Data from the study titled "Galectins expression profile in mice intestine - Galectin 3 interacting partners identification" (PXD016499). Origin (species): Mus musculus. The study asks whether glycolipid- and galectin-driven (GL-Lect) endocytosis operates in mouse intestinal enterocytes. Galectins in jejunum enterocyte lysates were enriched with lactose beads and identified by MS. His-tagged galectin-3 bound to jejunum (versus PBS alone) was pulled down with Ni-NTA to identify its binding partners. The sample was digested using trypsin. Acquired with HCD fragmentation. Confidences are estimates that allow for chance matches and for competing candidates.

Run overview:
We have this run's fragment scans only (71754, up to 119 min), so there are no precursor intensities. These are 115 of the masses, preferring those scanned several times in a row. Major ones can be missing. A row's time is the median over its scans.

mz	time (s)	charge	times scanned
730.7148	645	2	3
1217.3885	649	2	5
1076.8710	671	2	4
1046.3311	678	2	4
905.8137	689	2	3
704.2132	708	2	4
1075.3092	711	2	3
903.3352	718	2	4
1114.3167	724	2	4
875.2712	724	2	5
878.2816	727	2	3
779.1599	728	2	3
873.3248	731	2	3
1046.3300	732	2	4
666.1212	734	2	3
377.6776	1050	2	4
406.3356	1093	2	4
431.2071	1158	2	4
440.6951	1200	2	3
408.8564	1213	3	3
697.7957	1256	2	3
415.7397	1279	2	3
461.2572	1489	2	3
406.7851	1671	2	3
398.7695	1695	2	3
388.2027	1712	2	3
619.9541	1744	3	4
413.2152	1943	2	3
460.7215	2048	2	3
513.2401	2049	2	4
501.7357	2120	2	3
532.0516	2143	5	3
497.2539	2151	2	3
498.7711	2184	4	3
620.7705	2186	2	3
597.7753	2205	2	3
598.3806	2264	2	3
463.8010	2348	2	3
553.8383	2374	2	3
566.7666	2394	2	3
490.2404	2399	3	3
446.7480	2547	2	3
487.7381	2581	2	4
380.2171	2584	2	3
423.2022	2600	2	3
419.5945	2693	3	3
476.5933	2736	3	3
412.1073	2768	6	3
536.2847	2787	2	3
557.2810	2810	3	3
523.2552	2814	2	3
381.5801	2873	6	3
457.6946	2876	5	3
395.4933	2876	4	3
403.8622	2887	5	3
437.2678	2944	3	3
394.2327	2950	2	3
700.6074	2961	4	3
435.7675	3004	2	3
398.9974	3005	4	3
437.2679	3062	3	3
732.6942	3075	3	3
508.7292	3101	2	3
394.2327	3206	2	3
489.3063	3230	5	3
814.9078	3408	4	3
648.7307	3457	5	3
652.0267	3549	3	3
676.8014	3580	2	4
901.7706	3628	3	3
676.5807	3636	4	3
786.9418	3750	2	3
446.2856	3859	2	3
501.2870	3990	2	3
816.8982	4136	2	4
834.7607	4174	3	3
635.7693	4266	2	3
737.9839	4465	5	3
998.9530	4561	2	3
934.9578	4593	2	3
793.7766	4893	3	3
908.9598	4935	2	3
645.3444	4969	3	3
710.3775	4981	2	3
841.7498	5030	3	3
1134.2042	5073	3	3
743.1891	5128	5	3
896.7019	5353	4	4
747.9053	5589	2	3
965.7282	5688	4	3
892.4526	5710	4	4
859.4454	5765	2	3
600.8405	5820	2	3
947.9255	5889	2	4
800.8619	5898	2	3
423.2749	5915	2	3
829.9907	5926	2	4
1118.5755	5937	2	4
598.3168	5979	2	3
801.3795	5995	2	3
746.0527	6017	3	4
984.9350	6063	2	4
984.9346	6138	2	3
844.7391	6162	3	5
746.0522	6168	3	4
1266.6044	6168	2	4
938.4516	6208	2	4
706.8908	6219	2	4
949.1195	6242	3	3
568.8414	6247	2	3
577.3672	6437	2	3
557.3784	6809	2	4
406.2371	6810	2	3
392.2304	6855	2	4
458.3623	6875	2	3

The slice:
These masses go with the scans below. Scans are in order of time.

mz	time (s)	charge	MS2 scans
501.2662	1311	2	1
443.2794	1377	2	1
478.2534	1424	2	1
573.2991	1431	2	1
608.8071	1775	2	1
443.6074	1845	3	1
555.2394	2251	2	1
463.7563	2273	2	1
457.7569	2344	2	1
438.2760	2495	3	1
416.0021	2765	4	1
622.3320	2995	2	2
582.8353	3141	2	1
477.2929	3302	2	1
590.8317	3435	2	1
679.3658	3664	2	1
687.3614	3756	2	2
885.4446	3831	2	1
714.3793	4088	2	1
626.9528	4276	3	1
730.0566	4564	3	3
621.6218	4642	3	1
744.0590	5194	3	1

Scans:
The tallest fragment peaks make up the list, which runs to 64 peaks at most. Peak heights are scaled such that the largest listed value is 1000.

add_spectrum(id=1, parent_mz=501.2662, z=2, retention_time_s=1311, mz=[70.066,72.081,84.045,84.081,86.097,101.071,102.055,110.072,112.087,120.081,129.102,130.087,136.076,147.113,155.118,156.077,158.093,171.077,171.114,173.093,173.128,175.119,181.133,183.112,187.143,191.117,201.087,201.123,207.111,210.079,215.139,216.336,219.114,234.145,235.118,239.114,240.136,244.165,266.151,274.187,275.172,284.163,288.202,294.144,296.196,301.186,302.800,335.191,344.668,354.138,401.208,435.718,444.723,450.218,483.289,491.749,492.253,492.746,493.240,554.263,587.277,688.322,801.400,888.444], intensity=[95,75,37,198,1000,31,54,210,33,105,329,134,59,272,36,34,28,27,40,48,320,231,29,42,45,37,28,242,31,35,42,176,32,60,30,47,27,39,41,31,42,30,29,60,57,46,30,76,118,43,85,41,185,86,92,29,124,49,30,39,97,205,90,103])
Marked peaks:
- y1 +K, 147.113
- y2 +S, 234.145
- y3 +T, 335.191
- y4 +D, 450.218
- y5 +H, 587.277
- y5++, 294.144
- y6 +T, 688.322
- y6++, 344.668
- y7 +I, 801.400
- y7++, 401.208
- y8 +S, 888.444
- y8++, 444.723
- b2 +IS, 201.123
- y1-H2O, 129.102
- y1-NH3, 130.087
- y8-H2O++, 435.718
- b2-H2O, 183.112
- b3-H2O, 296.196
- a2, 173.128
- prec-NH3++, 492.746
- internal IT-CO, 187.143
- internal IT, 215.139
- internal TH, 239.114
- internal THD, 354.138
- imm K-NH3, 84.081
- imm L/I, 86.097
- imm H, 110.072
Call: ISITHDTSK - 99%

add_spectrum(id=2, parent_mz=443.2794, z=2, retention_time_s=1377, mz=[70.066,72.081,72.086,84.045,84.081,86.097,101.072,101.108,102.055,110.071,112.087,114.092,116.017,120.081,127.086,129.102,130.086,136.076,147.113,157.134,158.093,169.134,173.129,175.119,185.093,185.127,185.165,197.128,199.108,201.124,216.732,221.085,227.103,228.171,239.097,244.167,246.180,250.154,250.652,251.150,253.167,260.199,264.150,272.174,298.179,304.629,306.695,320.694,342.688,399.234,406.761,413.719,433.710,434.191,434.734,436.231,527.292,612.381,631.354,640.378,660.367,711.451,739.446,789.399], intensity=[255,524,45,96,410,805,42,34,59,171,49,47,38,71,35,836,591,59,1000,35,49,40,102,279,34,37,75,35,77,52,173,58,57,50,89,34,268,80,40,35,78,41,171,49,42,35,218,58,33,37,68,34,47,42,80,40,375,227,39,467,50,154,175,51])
Marked peaks:
- y1 +K, 147.113
- y2 +V, 246.180
- y4++ +QL, 244.167
- b3 +LRE, 399.234
- b4 +Q, 527.292
- b4++, 264.150
- b5 +L, 640.378
- b5++, 320.694
- b6 +V, 739.446
- y1-H2O, 129.102
- y1-NH3, 130.086
- y2-H2O, 228.171
- b2-NH3, 253.167
- a5, 612.381
- a6, 711.451
- imm V, 72.081
- imm E-H2O, 84.045
- imm K-NH3, 84.081
- imm L/I, 86.097
- imm Q, 101.072
- imm K, 101.108
- imm E, 102.055
- imm R-NH3, 112.087
Call: LREQLVK - 40%; else LREQIVK - 40%
These differ only by I and L, which have the same mass.

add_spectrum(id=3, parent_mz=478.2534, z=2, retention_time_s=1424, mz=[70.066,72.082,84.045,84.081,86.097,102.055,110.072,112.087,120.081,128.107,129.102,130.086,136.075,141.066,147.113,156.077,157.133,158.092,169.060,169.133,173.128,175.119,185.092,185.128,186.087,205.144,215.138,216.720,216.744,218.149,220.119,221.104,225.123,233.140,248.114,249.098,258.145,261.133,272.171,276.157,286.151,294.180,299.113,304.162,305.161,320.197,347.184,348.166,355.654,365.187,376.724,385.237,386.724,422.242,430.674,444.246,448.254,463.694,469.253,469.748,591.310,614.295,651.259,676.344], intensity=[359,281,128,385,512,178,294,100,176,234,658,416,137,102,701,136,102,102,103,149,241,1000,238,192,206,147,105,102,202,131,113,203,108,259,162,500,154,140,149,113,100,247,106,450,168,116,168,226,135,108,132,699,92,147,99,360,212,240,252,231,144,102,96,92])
Marked peaks:
- y1 +K, 147.113
- y2 +E, 276.157
- y4 +PA, 444.246
- y5 +F, 591.310
- b3 +QHV, 365.187
- b5++ +FP, 305.161
- y1-H2O, 129.102
- y1-NH3, 130.086
- y2-H2O, 258.145
- b2-H2O, 248.114
- b2-NH3, 249.098
- b3-H2O, 347.184
- b3-NH3, 348.166
- prec-H2O++, 469.253
- prec-NH3++, 469.748
- imm P, 70.066
- imm V, 72.082
- imm E-H2O, 84.045
- imm K-NH3, 84.081
- imm E, 102.055
- imm H, 110.072
- imm F, 120.081
Call: QHVFPAEK - 95%

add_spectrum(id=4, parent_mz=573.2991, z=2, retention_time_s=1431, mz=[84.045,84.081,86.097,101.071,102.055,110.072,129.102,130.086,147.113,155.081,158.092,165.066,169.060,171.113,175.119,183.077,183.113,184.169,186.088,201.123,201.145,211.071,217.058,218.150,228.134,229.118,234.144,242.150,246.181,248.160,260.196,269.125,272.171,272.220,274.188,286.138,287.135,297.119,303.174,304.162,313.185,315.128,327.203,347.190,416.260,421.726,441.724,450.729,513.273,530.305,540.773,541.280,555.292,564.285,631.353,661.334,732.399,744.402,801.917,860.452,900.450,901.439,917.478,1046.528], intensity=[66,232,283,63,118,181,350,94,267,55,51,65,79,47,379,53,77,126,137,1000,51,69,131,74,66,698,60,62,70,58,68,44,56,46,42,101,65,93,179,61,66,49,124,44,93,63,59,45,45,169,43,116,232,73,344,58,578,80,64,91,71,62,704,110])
Marked peaks:
- y1 +R, 175.119
- y2 +Q, 303.174
- y3 +L, 416.260
- y4 +N, 530.305
- y5 +T, 631.353
- y6 +T, 732.399
- y7 +Q, 860.452
- y8 +G, 917.478
- y9 +E, 1046.528
- b2 +VE, 229.118
- b3 +G, 286.138
- y1-NH3, 158.092
- y4-NH3, 513.273
- y7-H2O++, 421.726
- y8-NH3, 900.450
- y8-NH3++, 450.729
- a2, 201.123
- prec-H2O++, 564.285
- internal GQ, 186.088
- internal NL, 228.134
- internal LQ, 242.150
- internal GQT-H2O, 269.125
- internal GQT, 287.135
- internal EGQ-H2O, 297.119
- internal EGQ, 315.128
- imm E-H2O, 84.045
- imm L/I, 86.097
- imm Q, 101.071
- imm E, 102.055
Call: VEGQTTNLQR - 99%

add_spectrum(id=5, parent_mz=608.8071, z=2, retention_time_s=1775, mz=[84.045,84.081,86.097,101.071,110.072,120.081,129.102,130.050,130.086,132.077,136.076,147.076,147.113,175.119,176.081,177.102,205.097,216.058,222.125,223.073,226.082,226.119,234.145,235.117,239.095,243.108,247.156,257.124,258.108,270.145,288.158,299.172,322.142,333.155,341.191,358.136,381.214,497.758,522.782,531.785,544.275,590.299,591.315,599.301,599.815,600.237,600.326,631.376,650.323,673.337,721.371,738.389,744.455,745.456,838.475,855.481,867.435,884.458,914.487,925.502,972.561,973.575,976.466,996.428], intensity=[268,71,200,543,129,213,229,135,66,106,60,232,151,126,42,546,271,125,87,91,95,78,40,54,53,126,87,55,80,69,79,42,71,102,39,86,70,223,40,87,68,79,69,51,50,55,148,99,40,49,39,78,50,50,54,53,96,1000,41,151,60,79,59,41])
Marked peaks:
- y1 +Q, 147.076
- y5, 544.275
- y8 +PSR, 884.458
- b2 +GF, 205.097
- b3 +Q, 333.155
- b6 +PSR, 673.337
- y1-NH3, 130.050
- y2-H2O, 257.124
- y2-NH3, 258.108
- y8-NH3, 867.435
- y9-H2O++, 497.758
- a2, 177.102
- internal PTA, 270.145
- internal PSR, 341.191
- imm Q-NH3, 84.045
- imm Q, 101.071
- imm F, 120.081
Call: GFQPSRPTAQQ - 35%

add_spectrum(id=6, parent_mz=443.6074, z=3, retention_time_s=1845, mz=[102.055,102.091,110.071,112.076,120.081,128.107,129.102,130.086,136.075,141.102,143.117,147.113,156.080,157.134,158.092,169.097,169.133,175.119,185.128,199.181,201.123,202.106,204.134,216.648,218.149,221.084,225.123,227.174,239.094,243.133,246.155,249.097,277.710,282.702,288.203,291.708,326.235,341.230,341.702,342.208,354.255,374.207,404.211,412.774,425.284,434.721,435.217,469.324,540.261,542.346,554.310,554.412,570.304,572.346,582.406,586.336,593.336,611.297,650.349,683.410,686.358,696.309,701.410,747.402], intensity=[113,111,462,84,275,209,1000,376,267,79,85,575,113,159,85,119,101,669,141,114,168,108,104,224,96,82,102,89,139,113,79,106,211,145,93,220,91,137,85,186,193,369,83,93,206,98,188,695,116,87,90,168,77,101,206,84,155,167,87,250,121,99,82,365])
Marked peaks:
- y1 +K, 147.113
- y2 +A, 218.149
- y4++ +TI, 216.648
- y6 +AM[+15.9949], 650.349
- y7 +P, 747.402
- y7++, 374.207
- b3 +RAL, 341.230
- b4 +K, 469.324
- b5 +I, 582.406
- b5++, 291.708
- y1-H2O, 129.102
- y1-NH3, 130.086
- y2-NH3, 201.123
- y7-CH4SO, 683.410
- y7-CH4SO++, 342.208
- b5-H2O++, 282.702
- a5, 554.412
Call: RALKIPAM[+15.9949]TIAK - 99%

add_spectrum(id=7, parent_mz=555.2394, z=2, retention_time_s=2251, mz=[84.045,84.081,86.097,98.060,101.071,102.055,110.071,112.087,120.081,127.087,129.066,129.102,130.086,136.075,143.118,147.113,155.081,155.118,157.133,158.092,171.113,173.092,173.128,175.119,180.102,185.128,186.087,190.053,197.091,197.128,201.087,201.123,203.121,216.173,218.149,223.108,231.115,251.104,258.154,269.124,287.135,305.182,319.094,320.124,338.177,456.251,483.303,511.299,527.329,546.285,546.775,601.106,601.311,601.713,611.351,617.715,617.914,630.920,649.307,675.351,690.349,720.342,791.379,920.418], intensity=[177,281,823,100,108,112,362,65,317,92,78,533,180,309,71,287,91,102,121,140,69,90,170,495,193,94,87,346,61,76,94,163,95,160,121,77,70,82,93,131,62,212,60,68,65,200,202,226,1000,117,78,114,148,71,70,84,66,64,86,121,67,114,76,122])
Marked peaks:
- y1 +R, 175.119
- y5, 649.307
- y6 +A, 720.342
- y7 +A, 791.379
- y8 +E, 920.418
- b1 +[+42.0106]-M[+15.9949], 190.053
- b2 +E, 319.094
- y1-NH3, 158.092
- imm E-H2O, 84.045
- imm L/I, 86.097
- imm E, 102.055
- imm R-NH3, 112.087
Call: [+42.0106]-M[+15.9949]EAANC[+57.0215]SLR - 99%

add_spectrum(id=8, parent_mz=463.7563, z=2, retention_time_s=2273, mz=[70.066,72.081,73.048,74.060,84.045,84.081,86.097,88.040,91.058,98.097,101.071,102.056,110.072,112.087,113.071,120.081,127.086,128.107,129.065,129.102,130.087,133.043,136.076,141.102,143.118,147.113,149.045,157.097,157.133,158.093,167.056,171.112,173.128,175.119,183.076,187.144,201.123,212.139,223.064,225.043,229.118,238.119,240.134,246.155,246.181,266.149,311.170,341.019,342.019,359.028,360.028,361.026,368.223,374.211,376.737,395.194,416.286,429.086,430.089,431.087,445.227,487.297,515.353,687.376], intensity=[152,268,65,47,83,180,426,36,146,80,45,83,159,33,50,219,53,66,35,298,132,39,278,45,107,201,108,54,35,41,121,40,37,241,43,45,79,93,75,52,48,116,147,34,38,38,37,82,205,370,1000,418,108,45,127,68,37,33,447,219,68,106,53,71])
Marked peaks:
- y1 +R, 175.119
- y2 +A, 246.155
- y3 +Q, 374.211
- y4 +L, 487.297
- y6 +AE, 687.376
- b2 +[+26.0157]-VN, 240.134
- b3 +A, 311.170
- y1-NH3, 158.093
- a1, 98.097
- a2, 212.139
- imm V, 72.081
- imm E-H2O, 84.045
- imm L/I, 86.097
- imm Q, 101.071
- imm E, 102.056
- imm R-NH3, 112.087
Call: [+26.0157]-VNAELQAR - 75%

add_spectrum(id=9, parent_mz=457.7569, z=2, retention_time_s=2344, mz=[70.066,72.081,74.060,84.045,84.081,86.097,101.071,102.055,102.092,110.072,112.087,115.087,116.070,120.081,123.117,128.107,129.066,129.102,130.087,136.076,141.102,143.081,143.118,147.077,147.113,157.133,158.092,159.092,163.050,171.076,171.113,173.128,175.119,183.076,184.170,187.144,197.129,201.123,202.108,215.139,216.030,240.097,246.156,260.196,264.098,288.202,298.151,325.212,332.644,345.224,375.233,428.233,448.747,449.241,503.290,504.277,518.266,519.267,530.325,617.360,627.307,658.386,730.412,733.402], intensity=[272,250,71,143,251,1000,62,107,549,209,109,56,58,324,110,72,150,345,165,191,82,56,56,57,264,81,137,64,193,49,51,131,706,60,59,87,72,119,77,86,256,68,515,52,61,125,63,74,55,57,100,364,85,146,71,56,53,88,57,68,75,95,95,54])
Marked peaks:
- y1 +R, 175.119
- y2 +L, 288.202
- y3 +S, 375.233
- y4 +E, 504.277
- y5 +L, 617.360
- b2 +[+26.0157]-RD, 298.151
- b5 +LES, 627.307
- y1-NH3, 158.092
- prec-H2O++, 448.747
- prec-NH3++, 449.241
- imm E-H2O, 84.045
- imm L/I, 86.097
- imm E, 102.055
- imm R-NH3, 112.087
Call: [+26.0157]-RDLESLR - 75%

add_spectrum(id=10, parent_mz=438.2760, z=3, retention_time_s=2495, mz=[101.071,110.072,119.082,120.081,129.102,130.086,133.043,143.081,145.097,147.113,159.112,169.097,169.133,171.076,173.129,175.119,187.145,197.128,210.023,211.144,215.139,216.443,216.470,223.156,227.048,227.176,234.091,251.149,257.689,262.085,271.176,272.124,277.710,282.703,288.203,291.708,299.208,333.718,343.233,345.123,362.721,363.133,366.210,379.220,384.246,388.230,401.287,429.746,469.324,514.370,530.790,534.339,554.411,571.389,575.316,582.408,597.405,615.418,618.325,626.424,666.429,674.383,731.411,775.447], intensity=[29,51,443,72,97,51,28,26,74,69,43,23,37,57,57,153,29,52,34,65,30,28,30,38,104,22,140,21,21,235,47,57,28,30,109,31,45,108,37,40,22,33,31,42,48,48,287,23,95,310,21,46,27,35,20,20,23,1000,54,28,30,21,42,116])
Compared with scan 6, the neutral mass is about 15.99 Da lighter. The peaks in common include that scan's b4, b5, b5++ and y1. Shifted by that mass, divided by the ion's charge: scan 6's y7 to 731.411, y7++ to 366.210.
Marked peaks:
- y1 +K, 147.113
- y7, 731.411
- y7++, 366.210
- b4, 469.324
- b5 +I, 582.408
- b5++, 291.708
- y1-H2O, 129.102
- y1-NH3, 130.086
- y10-H2O++, 534.339
- b5-H2O++, 282.703
- a5, 554.411
Call: RALKIPAMTIAK - 90%

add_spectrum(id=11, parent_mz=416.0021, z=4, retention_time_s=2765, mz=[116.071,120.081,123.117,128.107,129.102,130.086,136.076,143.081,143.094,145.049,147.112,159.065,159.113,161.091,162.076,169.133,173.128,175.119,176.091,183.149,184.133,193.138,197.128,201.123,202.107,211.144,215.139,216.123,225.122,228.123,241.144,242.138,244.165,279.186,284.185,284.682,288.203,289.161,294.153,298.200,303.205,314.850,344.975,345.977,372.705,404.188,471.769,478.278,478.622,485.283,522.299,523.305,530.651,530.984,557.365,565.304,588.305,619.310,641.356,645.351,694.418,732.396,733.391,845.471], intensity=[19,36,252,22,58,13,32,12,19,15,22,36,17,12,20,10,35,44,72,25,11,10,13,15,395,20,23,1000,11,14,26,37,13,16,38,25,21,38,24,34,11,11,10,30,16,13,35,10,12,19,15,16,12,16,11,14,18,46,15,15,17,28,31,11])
Marked peaks:
- y1 +R, 175.119
- y2 +N, 289.161
- y3 +D, 404.188
- y5 +SK, 619.310
- y6 +L, 732.396
- y7 +L, 845.471
- y8++ +P, 471.769
- y8+++, 314.850
- y12+++, 478.622
- y14+++ +GV, 530.651
- b5, 478.278
- y14+++ isotope, 530.984
Call: AGVHIKLPLLSKDNR - 90%

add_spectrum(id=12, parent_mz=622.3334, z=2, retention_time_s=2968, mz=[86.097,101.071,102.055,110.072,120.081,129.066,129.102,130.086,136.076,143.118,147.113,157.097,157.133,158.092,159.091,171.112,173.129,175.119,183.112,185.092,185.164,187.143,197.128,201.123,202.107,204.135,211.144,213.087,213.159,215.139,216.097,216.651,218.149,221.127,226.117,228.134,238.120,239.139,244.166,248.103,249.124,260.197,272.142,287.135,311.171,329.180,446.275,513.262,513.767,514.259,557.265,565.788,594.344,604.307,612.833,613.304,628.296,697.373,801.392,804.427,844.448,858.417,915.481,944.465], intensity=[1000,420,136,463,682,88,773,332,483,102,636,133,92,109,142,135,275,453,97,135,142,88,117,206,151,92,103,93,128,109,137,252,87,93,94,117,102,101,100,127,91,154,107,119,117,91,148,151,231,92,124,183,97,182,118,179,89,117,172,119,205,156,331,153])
Marked peaks:
- y1 +K, 147.113
- y2 +L, 260.197
- y3 +W, 446.275
- y5 +NH, 697.373
- y6 +F, 844.448
- y7 +A, 915.481
- y9++ +SQ, 565.788
- b2 +LS, 201.123
- b3 +Q, 329.180
- y1-H2O, 129.102
- y1-NH3, 130.086
- y8-NH3++, 513.767
- b2-H2O, 183.112
- b3-H2O, 311.171
- a2, 173.129
- internal SQ, 216.097
- internal SQA, 287.135
- imm L/I, 86.097
- imm Q, 101.071
- imm H, 110.072
- imm F, 120.081
- imm W, 159.091
Call: LSQAFNHWLK - 99%

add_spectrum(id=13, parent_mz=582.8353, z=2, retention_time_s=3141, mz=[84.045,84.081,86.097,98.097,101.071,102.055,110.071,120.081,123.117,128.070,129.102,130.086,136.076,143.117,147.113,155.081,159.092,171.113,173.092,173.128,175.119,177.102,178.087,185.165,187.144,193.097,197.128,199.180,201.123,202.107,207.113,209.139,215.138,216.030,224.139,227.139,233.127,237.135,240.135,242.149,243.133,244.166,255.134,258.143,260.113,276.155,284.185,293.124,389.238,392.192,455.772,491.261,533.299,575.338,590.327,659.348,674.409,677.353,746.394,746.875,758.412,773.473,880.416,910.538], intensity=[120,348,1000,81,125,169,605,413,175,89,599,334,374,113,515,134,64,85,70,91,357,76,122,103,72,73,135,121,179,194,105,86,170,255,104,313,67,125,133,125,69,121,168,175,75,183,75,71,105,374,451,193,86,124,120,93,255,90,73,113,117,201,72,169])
Marked peaks:
- y1 +K, 147.113
- y2 +E, 276.155
- y3 +L, 389.238
- y5 +SV, 575.338
- y6 +V, 674.409
- y7 +V, 773.473
- y8 +H, 910.538
- y8++, 455.772
- b2 +[+26.0157]-VE, 255.134
- b3 +H, 392.192
- b4 +V, 491.261
- b5 +V, 590.327
- b6 +S, 677.353
- y1-H2O, 129.102
- y1-NH3, 130.086
- y2-H2O, 258.143
- b6-H2O, 659.348
- b7-H2O, 758.412
- a1, 98.097
- a2, 227.139
- internal HV-CO, 209.139
- internal LE-CO, 215.138
- internal HV, 237.135
- internal LE, 243.133
- imm E-H2O, 84.045
- imm K-NH3, 84.081
- imm L/I, 86.097
- imm E, 102.055
- imm H, 110.071
Call: [+26.0157]-VEHVVSVLEK - 75%

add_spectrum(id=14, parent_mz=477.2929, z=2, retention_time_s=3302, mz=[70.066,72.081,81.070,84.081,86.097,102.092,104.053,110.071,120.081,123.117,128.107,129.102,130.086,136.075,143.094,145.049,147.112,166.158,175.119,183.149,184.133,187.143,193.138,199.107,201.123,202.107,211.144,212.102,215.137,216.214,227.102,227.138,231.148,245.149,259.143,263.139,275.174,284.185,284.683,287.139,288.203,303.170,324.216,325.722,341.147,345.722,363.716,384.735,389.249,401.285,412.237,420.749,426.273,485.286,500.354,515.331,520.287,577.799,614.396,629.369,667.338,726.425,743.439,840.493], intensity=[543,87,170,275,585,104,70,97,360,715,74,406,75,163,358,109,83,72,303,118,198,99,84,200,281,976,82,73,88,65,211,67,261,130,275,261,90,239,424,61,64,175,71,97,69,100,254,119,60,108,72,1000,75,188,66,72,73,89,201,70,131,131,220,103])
Marked peaks:
- y1 +R, 175.119
- y2 +L, 288.203
- y3 +L, 401.285
- y4 +V, 500.354
- y5 +N, 614.396
- y6 +E, 743.439
- y7 +P, 840.493
- y7++, 420.749
- b2 +LP, 211.144
- y7-NH3++, 412.237
- a2, 183.149
- internal PEN, 341.147
- imm P, 70.066
- imm V, 72.081
- imm L/I, 86.097
Call: LPENVLLR - 99%

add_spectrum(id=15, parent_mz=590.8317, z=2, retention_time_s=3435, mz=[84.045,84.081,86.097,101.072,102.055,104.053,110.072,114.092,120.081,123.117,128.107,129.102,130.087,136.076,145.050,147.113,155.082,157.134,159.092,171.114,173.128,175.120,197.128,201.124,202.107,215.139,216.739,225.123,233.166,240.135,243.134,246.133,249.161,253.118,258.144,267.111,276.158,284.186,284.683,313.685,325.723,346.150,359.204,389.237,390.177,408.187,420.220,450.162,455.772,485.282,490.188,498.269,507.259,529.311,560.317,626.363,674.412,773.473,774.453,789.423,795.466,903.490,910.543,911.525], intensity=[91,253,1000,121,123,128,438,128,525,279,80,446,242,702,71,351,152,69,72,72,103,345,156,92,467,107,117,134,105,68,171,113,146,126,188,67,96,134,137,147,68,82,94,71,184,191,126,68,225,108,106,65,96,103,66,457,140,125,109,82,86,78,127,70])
Marked peaks:
- y1 +K, 147.113
- y2 +E, 276.158
- y3 +L, 389.237
- y6 +VSV, 674.412
- y7 +V, 773.473
- y8 +H, 910.543
- y8++, 455.772
- b3 +[+42.0106]-VEH, 408.187
- b4 +V, 507.259
- y1-H2O, 129.102
- y1-NH3, 130.087
- y2-H2O, 258.144
- b2-H2O, 253.118
- b3-H2O, 390.177
- a1, 114.092
- a2, 243.134
- imm E-H2O, 84.045
- imm K-NH3, 84.081
- imm L/I, 86.097
- imm E, 102.055
- imm H, 110.072
Call: [+42.0106]-VEHVVSVLEK - 75%

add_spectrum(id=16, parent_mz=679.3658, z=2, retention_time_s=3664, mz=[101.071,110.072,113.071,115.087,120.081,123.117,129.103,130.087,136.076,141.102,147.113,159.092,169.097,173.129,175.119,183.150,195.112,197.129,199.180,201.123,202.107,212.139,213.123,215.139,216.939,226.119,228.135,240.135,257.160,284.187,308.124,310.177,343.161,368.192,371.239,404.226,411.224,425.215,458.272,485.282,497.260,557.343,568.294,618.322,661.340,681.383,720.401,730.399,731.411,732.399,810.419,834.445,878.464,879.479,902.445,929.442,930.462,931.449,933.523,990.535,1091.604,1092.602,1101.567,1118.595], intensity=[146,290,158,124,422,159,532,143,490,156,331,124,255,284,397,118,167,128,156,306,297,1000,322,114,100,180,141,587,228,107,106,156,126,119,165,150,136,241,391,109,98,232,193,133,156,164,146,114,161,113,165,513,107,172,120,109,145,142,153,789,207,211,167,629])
Marked peaks:
- y1 +R, 175.119
- y3 +PV, 371.239
- y4 +S, 458.272
- y5 +V, 557.343
- y6 +Y, 720.401
- y7 +N, 834.445
- y8 +V, 933.523
- y9 +G, 990.535
- y10 +Q, 1118.595
- b2 +[+26.0157]-NV, 240.135
- b3 +Q, 368.192
- b4 +G, 425.215
- y2-NH3, 257.160
- y10-NH3, 1101.567
- a1, 113.071
- a2, 212.139
- internal PV, 197.129
- internal VQ, 228.135
- imm Q, 101.071
- imm Y, 136.076
Call: [+26.0157]-NVQGVNYVSPVR - 85%

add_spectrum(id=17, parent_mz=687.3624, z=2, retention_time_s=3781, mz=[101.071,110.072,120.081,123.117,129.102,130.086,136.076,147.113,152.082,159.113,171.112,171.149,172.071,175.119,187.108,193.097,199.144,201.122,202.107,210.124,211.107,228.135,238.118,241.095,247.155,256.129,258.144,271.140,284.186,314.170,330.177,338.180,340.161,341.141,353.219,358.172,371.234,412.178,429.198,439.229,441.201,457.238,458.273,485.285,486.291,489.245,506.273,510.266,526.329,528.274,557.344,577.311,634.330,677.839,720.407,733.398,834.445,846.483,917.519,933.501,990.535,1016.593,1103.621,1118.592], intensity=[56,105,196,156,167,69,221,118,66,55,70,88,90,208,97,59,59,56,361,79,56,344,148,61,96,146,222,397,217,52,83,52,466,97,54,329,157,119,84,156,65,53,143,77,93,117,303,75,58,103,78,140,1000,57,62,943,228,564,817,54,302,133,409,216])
Compared with scan 16, this peptide measures about 15.99 Da heavier. Shared peaks include scan 16's y1, y3, y4, y5, y6, y7, y9 and y10. Moved by the same mass: that scan's b2 to 256.129, b4 to 441.201.
Marked peaks:
- y1 +R, 175.119
- y3 +PV, 371.234
- y4 +S, 458.273
- y5 +V, 557.344
- y6 +Y, 720.407
- y7 +N, 834.445
- y8 +V, 933.501
- y9 +G, 990.535
- y10 +Q, 1118.592
- b2 +[+42.0106]-NV, 256.129
- b4 +QG, 441.201
- b2-H2O, 238.118
- a2, 228.135
- internal GVN, 271.140
- imm Q, 101.071
- imm Y, 136.076
Call: [+42.0106]-NVQGVNYVSPVR - 75%

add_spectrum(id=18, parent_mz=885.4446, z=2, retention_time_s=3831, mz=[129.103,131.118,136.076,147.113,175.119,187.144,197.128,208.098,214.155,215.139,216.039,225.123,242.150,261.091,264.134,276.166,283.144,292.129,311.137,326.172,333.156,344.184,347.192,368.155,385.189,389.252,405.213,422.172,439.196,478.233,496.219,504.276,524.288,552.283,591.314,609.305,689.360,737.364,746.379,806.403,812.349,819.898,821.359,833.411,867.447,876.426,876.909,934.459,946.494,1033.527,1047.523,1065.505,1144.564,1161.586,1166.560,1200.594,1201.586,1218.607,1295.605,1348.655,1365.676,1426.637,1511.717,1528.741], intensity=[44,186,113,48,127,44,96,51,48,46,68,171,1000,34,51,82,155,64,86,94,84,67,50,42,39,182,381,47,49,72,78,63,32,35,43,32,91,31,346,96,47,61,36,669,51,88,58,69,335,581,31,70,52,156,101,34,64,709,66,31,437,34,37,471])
Marked peaks:
- y1 +R, 175.119
- y2 +T, 276.166
- y3 +L, 389.252
- y4 +D, 504.276
- y6 +GQ, 689.360
- y7 +G, 746.379
- y8 +S, 833.411
- y9 +L, 946.494
- y10 +S, 1033.527
- y11 +Q, 1161.586
- y12 +G, 1218.607
- y13 +F, 1365.676
- y14 +Y, 1528.741
- b2 +IQ, 242.150
- b3 +Y, 405.213
- b4 +F, 552.283
- b5 +G, 609.305
- b6 +Q, 737.364
- y11-NH3, 1144.564
- y12-H2O, 1200.594
- y12-NH3, 1201.586
- y13-NH3, 1348.655
- y14-NH3, 1511.717
- y15-H2O++, 819.898
- b2-NH3, 225.123
- a2, 214.155
- a4, 524.288
- internal LT-CO, 187.144
- internal LT-H2O, 197.128
- internal LT, 215.139
- internal QY-CO, 264.134
- internal YF-CO, 283.144
- internal QY, 292.129
- internal YF, 311.137
- internal FGQ, 333.156
- internal QYF, 439.196
- internal QYFG, 496.219
- imm Y, 136.076
Call: IQYFGQSLSGGQDLTR - 99%

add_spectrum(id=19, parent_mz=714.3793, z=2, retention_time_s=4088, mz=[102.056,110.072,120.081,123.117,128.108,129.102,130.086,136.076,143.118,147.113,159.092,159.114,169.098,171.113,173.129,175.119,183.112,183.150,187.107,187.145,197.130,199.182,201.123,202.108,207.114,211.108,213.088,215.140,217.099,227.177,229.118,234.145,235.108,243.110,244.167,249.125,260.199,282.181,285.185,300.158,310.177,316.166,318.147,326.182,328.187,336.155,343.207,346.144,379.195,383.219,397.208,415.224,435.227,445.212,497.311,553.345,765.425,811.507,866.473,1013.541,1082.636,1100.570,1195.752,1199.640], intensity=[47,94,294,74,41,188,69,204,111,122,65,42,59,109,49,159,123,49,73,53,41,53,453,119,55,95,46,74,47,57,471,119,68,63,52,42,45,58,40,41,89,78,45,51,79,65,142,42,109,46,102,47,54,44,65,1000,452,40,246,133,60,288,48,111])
Marked peaks:
- y1 +R, 175.119
- y3 +PA, 343.207
- y5 +PL, 553.345
- y7 +PD, 765.425
- y7++, 383.219
- y8 +T, 866.473
- y9 +F, 1013.541
- y10 +S, 1100.570
- y11 +V, 1199.640
- b2 +EV, 229.118
- b3 +V, 328.187
- y3-NH3, 326.182
- b2-H2O, 211.108
- b3-H2O, 310.177
- b4-H2O, 397.208
- a1, 102.056
- a2, 201.123
- internal VS-CO, 159.114
- internal PA, 169.098
- internal VS, 187.107
- internal SF-CO, 207.114
- internal PD, 213.088
- internal SF-H2O, 217.099
- internal SF, 235.108
- internal FT, 249.125
- internal LPA, 282.181
- internal SFT-H2O, 318.147
- internal SFT, 336.155
- internal VSFT, 435.227
- imm F, 120.081
Call: EVVSFTPDPLPAR - 99%

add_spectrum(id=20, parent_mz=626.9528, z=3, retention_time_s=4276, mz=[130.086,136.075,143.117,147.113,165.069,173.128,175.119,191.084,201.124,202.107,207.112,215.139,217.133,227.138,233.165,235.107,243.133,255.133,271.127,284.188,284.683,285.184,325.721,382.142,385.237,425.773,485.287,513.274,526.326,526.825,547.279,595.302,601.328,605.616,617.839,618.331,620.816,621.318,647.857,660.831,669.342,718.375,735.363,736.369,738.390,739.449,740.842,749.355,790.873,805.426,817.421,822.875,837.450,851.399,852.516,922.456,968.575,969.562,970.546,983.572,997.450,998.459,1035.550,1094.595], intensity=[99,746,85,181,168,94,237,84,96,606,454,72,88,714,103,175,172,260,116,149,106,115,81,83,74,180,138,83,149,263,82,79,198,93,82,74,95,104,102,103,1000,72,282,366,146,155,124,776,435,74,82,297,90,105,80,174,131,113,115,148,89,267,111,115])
Marked peaks:
- y1 +R, 175.119
- y9++, 547.279
- y10++ +F, 620.816
- y11++ +P, 669.342
- y12++ +C[+57.0215], 749.355
- y13++ +M[+15.9949], 822.875
- b2 +AY, 235.107
- b3 +M[+15.9949], 382.142
- y11-NH3++, 660.831
- y12-NH3++, 740.842
- y13-CH4SO++, 790.873
- a2, 207.112
- prec-CH4SO+++, 605.616
- imm Y, 136.075
- y10++ isotope, 621.318
Call: AYM[+15.9949]C[+57.0215]PFMQFIEGGRR - 90%
Probable co-eluting peptide: TGIGSGLSLSGIVHPELSR (3+), giving y5 601.328, y6 738.390, y7 837.450, y10 1094.595

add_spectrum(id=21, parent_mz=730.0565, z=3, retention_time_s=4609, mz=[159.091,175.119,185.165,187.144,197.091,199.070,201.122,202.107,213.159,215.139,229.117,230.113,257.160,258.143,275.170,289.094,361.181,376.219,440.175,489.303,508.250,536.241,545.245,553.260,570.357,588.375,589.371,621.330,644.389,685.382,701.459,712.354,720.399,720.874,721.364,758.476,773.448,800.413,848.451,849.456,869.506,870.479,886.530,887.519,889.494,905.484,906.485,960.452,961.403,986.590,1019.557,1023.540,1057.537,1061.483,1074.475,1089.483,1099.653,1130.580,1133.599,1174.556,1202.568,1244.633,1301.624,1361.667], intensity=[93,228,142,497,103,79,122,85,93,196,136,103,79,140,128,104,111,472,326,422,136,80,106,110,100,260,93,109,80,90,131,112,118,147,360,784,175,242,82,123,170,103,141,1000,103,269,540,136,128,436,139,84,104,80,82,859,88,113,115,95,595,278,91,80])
Marked peaks:
- y2 +QK, 275.170
- y3 +T, 376.219
- y4 +L, 489.303
- y5 +V, 588.375
- y6 +L, 701.459
- y7 +G, 758.476
- y8 +E, 887.519
- y9 +V, 986.590
- y10 +L, 1099.653
- b6, 570.357
- b7 +D, 685.382
- b8 +D, 800.413
- b9 +C[+57.0215], 960.452
- b10 +E, 1089.483
- b10++, 545.245
- b11 +L, 1202.568
- b12 +V, 1301.624
- y2-H2O, 257.160
- y2-NH3, 258.143
- y8-H2O, 869.506
- y8-NH3, 870.479
- b10-H2O++, 536.241
- internal LV-CO, 185.165
- internal TI-CO, 187.144
- internal ID-CO, 201.122
- internal LV, 213.159
- internal TI, 215.139
- internal ID, 229.117
- internal TQ, 230.113
Call: KLGGTIDDC[+57.0215]ELVEGLVLTQK - 99%

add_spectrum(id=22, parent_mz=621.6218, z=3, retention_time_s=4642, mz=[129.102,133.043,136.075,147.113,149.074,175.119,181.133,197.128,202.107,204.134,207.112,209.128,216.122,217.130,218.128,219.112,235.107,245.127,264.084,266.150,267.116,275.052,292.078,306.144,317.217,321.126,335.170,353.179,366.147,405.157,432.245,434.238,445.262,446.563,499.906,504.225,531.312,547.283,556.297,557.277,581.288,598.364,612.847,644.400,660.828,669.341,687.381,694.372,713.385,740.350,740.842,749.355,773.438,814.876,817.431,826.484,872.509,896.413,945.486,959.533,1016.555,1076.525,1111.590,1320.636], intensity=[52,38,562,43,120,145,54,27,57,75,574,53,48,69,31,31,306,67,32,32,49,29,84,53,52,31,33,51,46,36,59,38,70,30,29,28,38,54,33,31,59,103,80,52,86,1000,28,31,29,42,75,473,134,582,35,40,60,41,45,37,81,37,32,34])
Against scan 20, this peptide measures about 15.99 Da lighter. Shared peaks include scan 20's b2, y1, y9++, y11++ and y12++. Shifted by that mass, divided by the ion's charge: that scan's b3 to 366.147, y13++ to 814.876.
Marked peaks:
- y1 +R, 175.119
- y4 +GGR, 445.262
- y9++, 547.283
- y11++ +PF, 669.341
- y12++ +C[+57.0215], 749.355
- y12+++, 499.906
- y13++ +M, 814.876
- y14++ +Y, 896.413
- b2 +AY, 235.107
- b3 +M, 366.147
- y5-H2O, 556.297
- y5-NH3, 557.277
- y7-NH3, 817.431
- y8-NH3, 945.486
- y9-NH3, 1076.525
- y11-NH3++, 660.828
- y12-H2O++, 740.350
- y12-NH3++, 740.842
- a2, 207.112
- internal PF, 245.127
- internal MC[+57.0215]-CO, 264.084
- internal MC[+57.0215], 292.078
- internal C[+57.0215]PF, 405.157
- internal PFMQ, 504.225
- imm C(cam), 133.043
- imm Y, 136.075
Call: AYMC[+57.0215]PFMQFIEGGRR - 99%

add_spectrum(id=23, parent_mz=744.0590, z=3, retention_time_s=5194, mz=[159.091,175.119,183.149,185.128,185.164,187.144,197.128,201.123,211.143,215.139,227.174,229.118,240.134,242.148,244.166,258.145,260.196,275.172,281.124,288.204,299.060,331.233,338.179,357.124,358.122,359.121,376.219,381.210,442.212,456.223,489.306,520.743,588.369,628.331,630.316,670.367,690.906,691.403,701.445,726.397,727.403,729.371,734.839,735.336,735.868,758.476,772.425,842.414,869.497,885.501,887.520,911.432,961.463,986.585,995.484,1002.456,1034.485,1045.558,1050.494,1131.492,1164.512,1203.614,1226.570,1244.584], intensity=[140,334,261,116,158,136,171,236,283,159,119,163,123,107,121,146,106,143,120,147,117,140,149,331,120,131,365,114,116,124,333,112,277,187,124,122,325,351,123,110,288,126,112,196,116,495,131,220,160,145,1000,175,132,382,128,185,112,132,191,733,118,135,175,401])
Relative to scan 21, the neutral mass is about 42.01 Da heavier. Recurring here: that scan's y2, y3, y4, y5, y6, y7, y8 and y9. Shifted by that mass: scan 21's b7 to 727.403, b8 to 842.414, b9 to 1002.456, b10 to 1131.492, b11 to 1244.584.
Marked peaks:
- y2 +QK, 275.172
- y3 +T, 376.219
- y4 +L, 489.306
- y5 +V, 588.369
- y6 +L, 701.445
- y7 +G, 758.476
- y8 +E, 887.520
- y9 +V, 986.585
- b7, 727.403
- b8 +D, 842.414
- b9 +C[+57.0215], 1002.456
- b10 +E, 1131.492
- b11 +L, 1244.584
- y2-NH3, 258.145
- y8-H2O, 869.497
- b4-NH3, 381.210
- b11-H2O, 1226.570
- internal TI-CO, 187.144
- internal TI-H2O, 197.128
- internal ID-CO, 201.123
- internal TI, 215.139
- internal ID, 229.118
Call: [+42.0106]-KLGGTIDDC[+57.0215]ELVEGLVLTQK - 65%

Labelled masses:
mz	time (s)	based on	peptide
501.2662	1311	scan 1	ISITHDTSK
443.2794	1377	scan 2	LREQLVK (only a guess)
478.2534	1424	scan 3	QHVFPAEK
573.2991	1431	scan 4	VEGQTTNLQR
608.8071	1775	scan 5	GFQPSRPTAQQ (only a guess)
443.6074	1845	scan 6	RALKIPAM[+15.9949]TIAK
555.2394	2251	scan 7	[+42.0106]-M[+15.9949]EAANC[+57.0215]SLR
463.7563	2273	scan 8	[+26.0157]-VNAELQAR (uncertain)
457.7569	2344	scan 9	[+26.0157]-RDLESLR (uncertain)
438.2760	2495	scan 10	RALKIPAMTIAK
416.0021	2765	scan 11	AGVHIKLPLLSKDNR
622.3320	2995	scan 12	LSQAFNHWLK
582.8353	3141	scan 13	[+26.0157]-VEHVVSVLEK (uncertain)
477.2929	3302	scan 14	LPENVLLR
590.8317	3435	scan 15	[+42.0106]-VEHVVSVLEK (uncertain)
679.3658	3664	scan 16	[+26.0157]-NVQGVNYVSPVR
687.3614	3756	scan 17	[+42.0106]-NVQGVNYVSPVR (uncertain)
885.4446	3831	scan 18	IQYFGQSLSGGQDLTR
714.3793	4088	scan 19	EVVSFTPDPLPAR
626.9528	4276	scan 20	AYM[+15.9949]C[+57.0215]PFMQFIEGGRR
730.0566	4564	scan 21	KLGGTIDDC[+57.0215]ELVEGLVLTQK
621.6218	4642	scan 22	AYMC[+57.0215]PFMQFIEGGRR
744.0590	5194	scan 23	[+42.0106]-KLGGTIDDC[+57.0215]ELVEGLVLTQK (uncertain)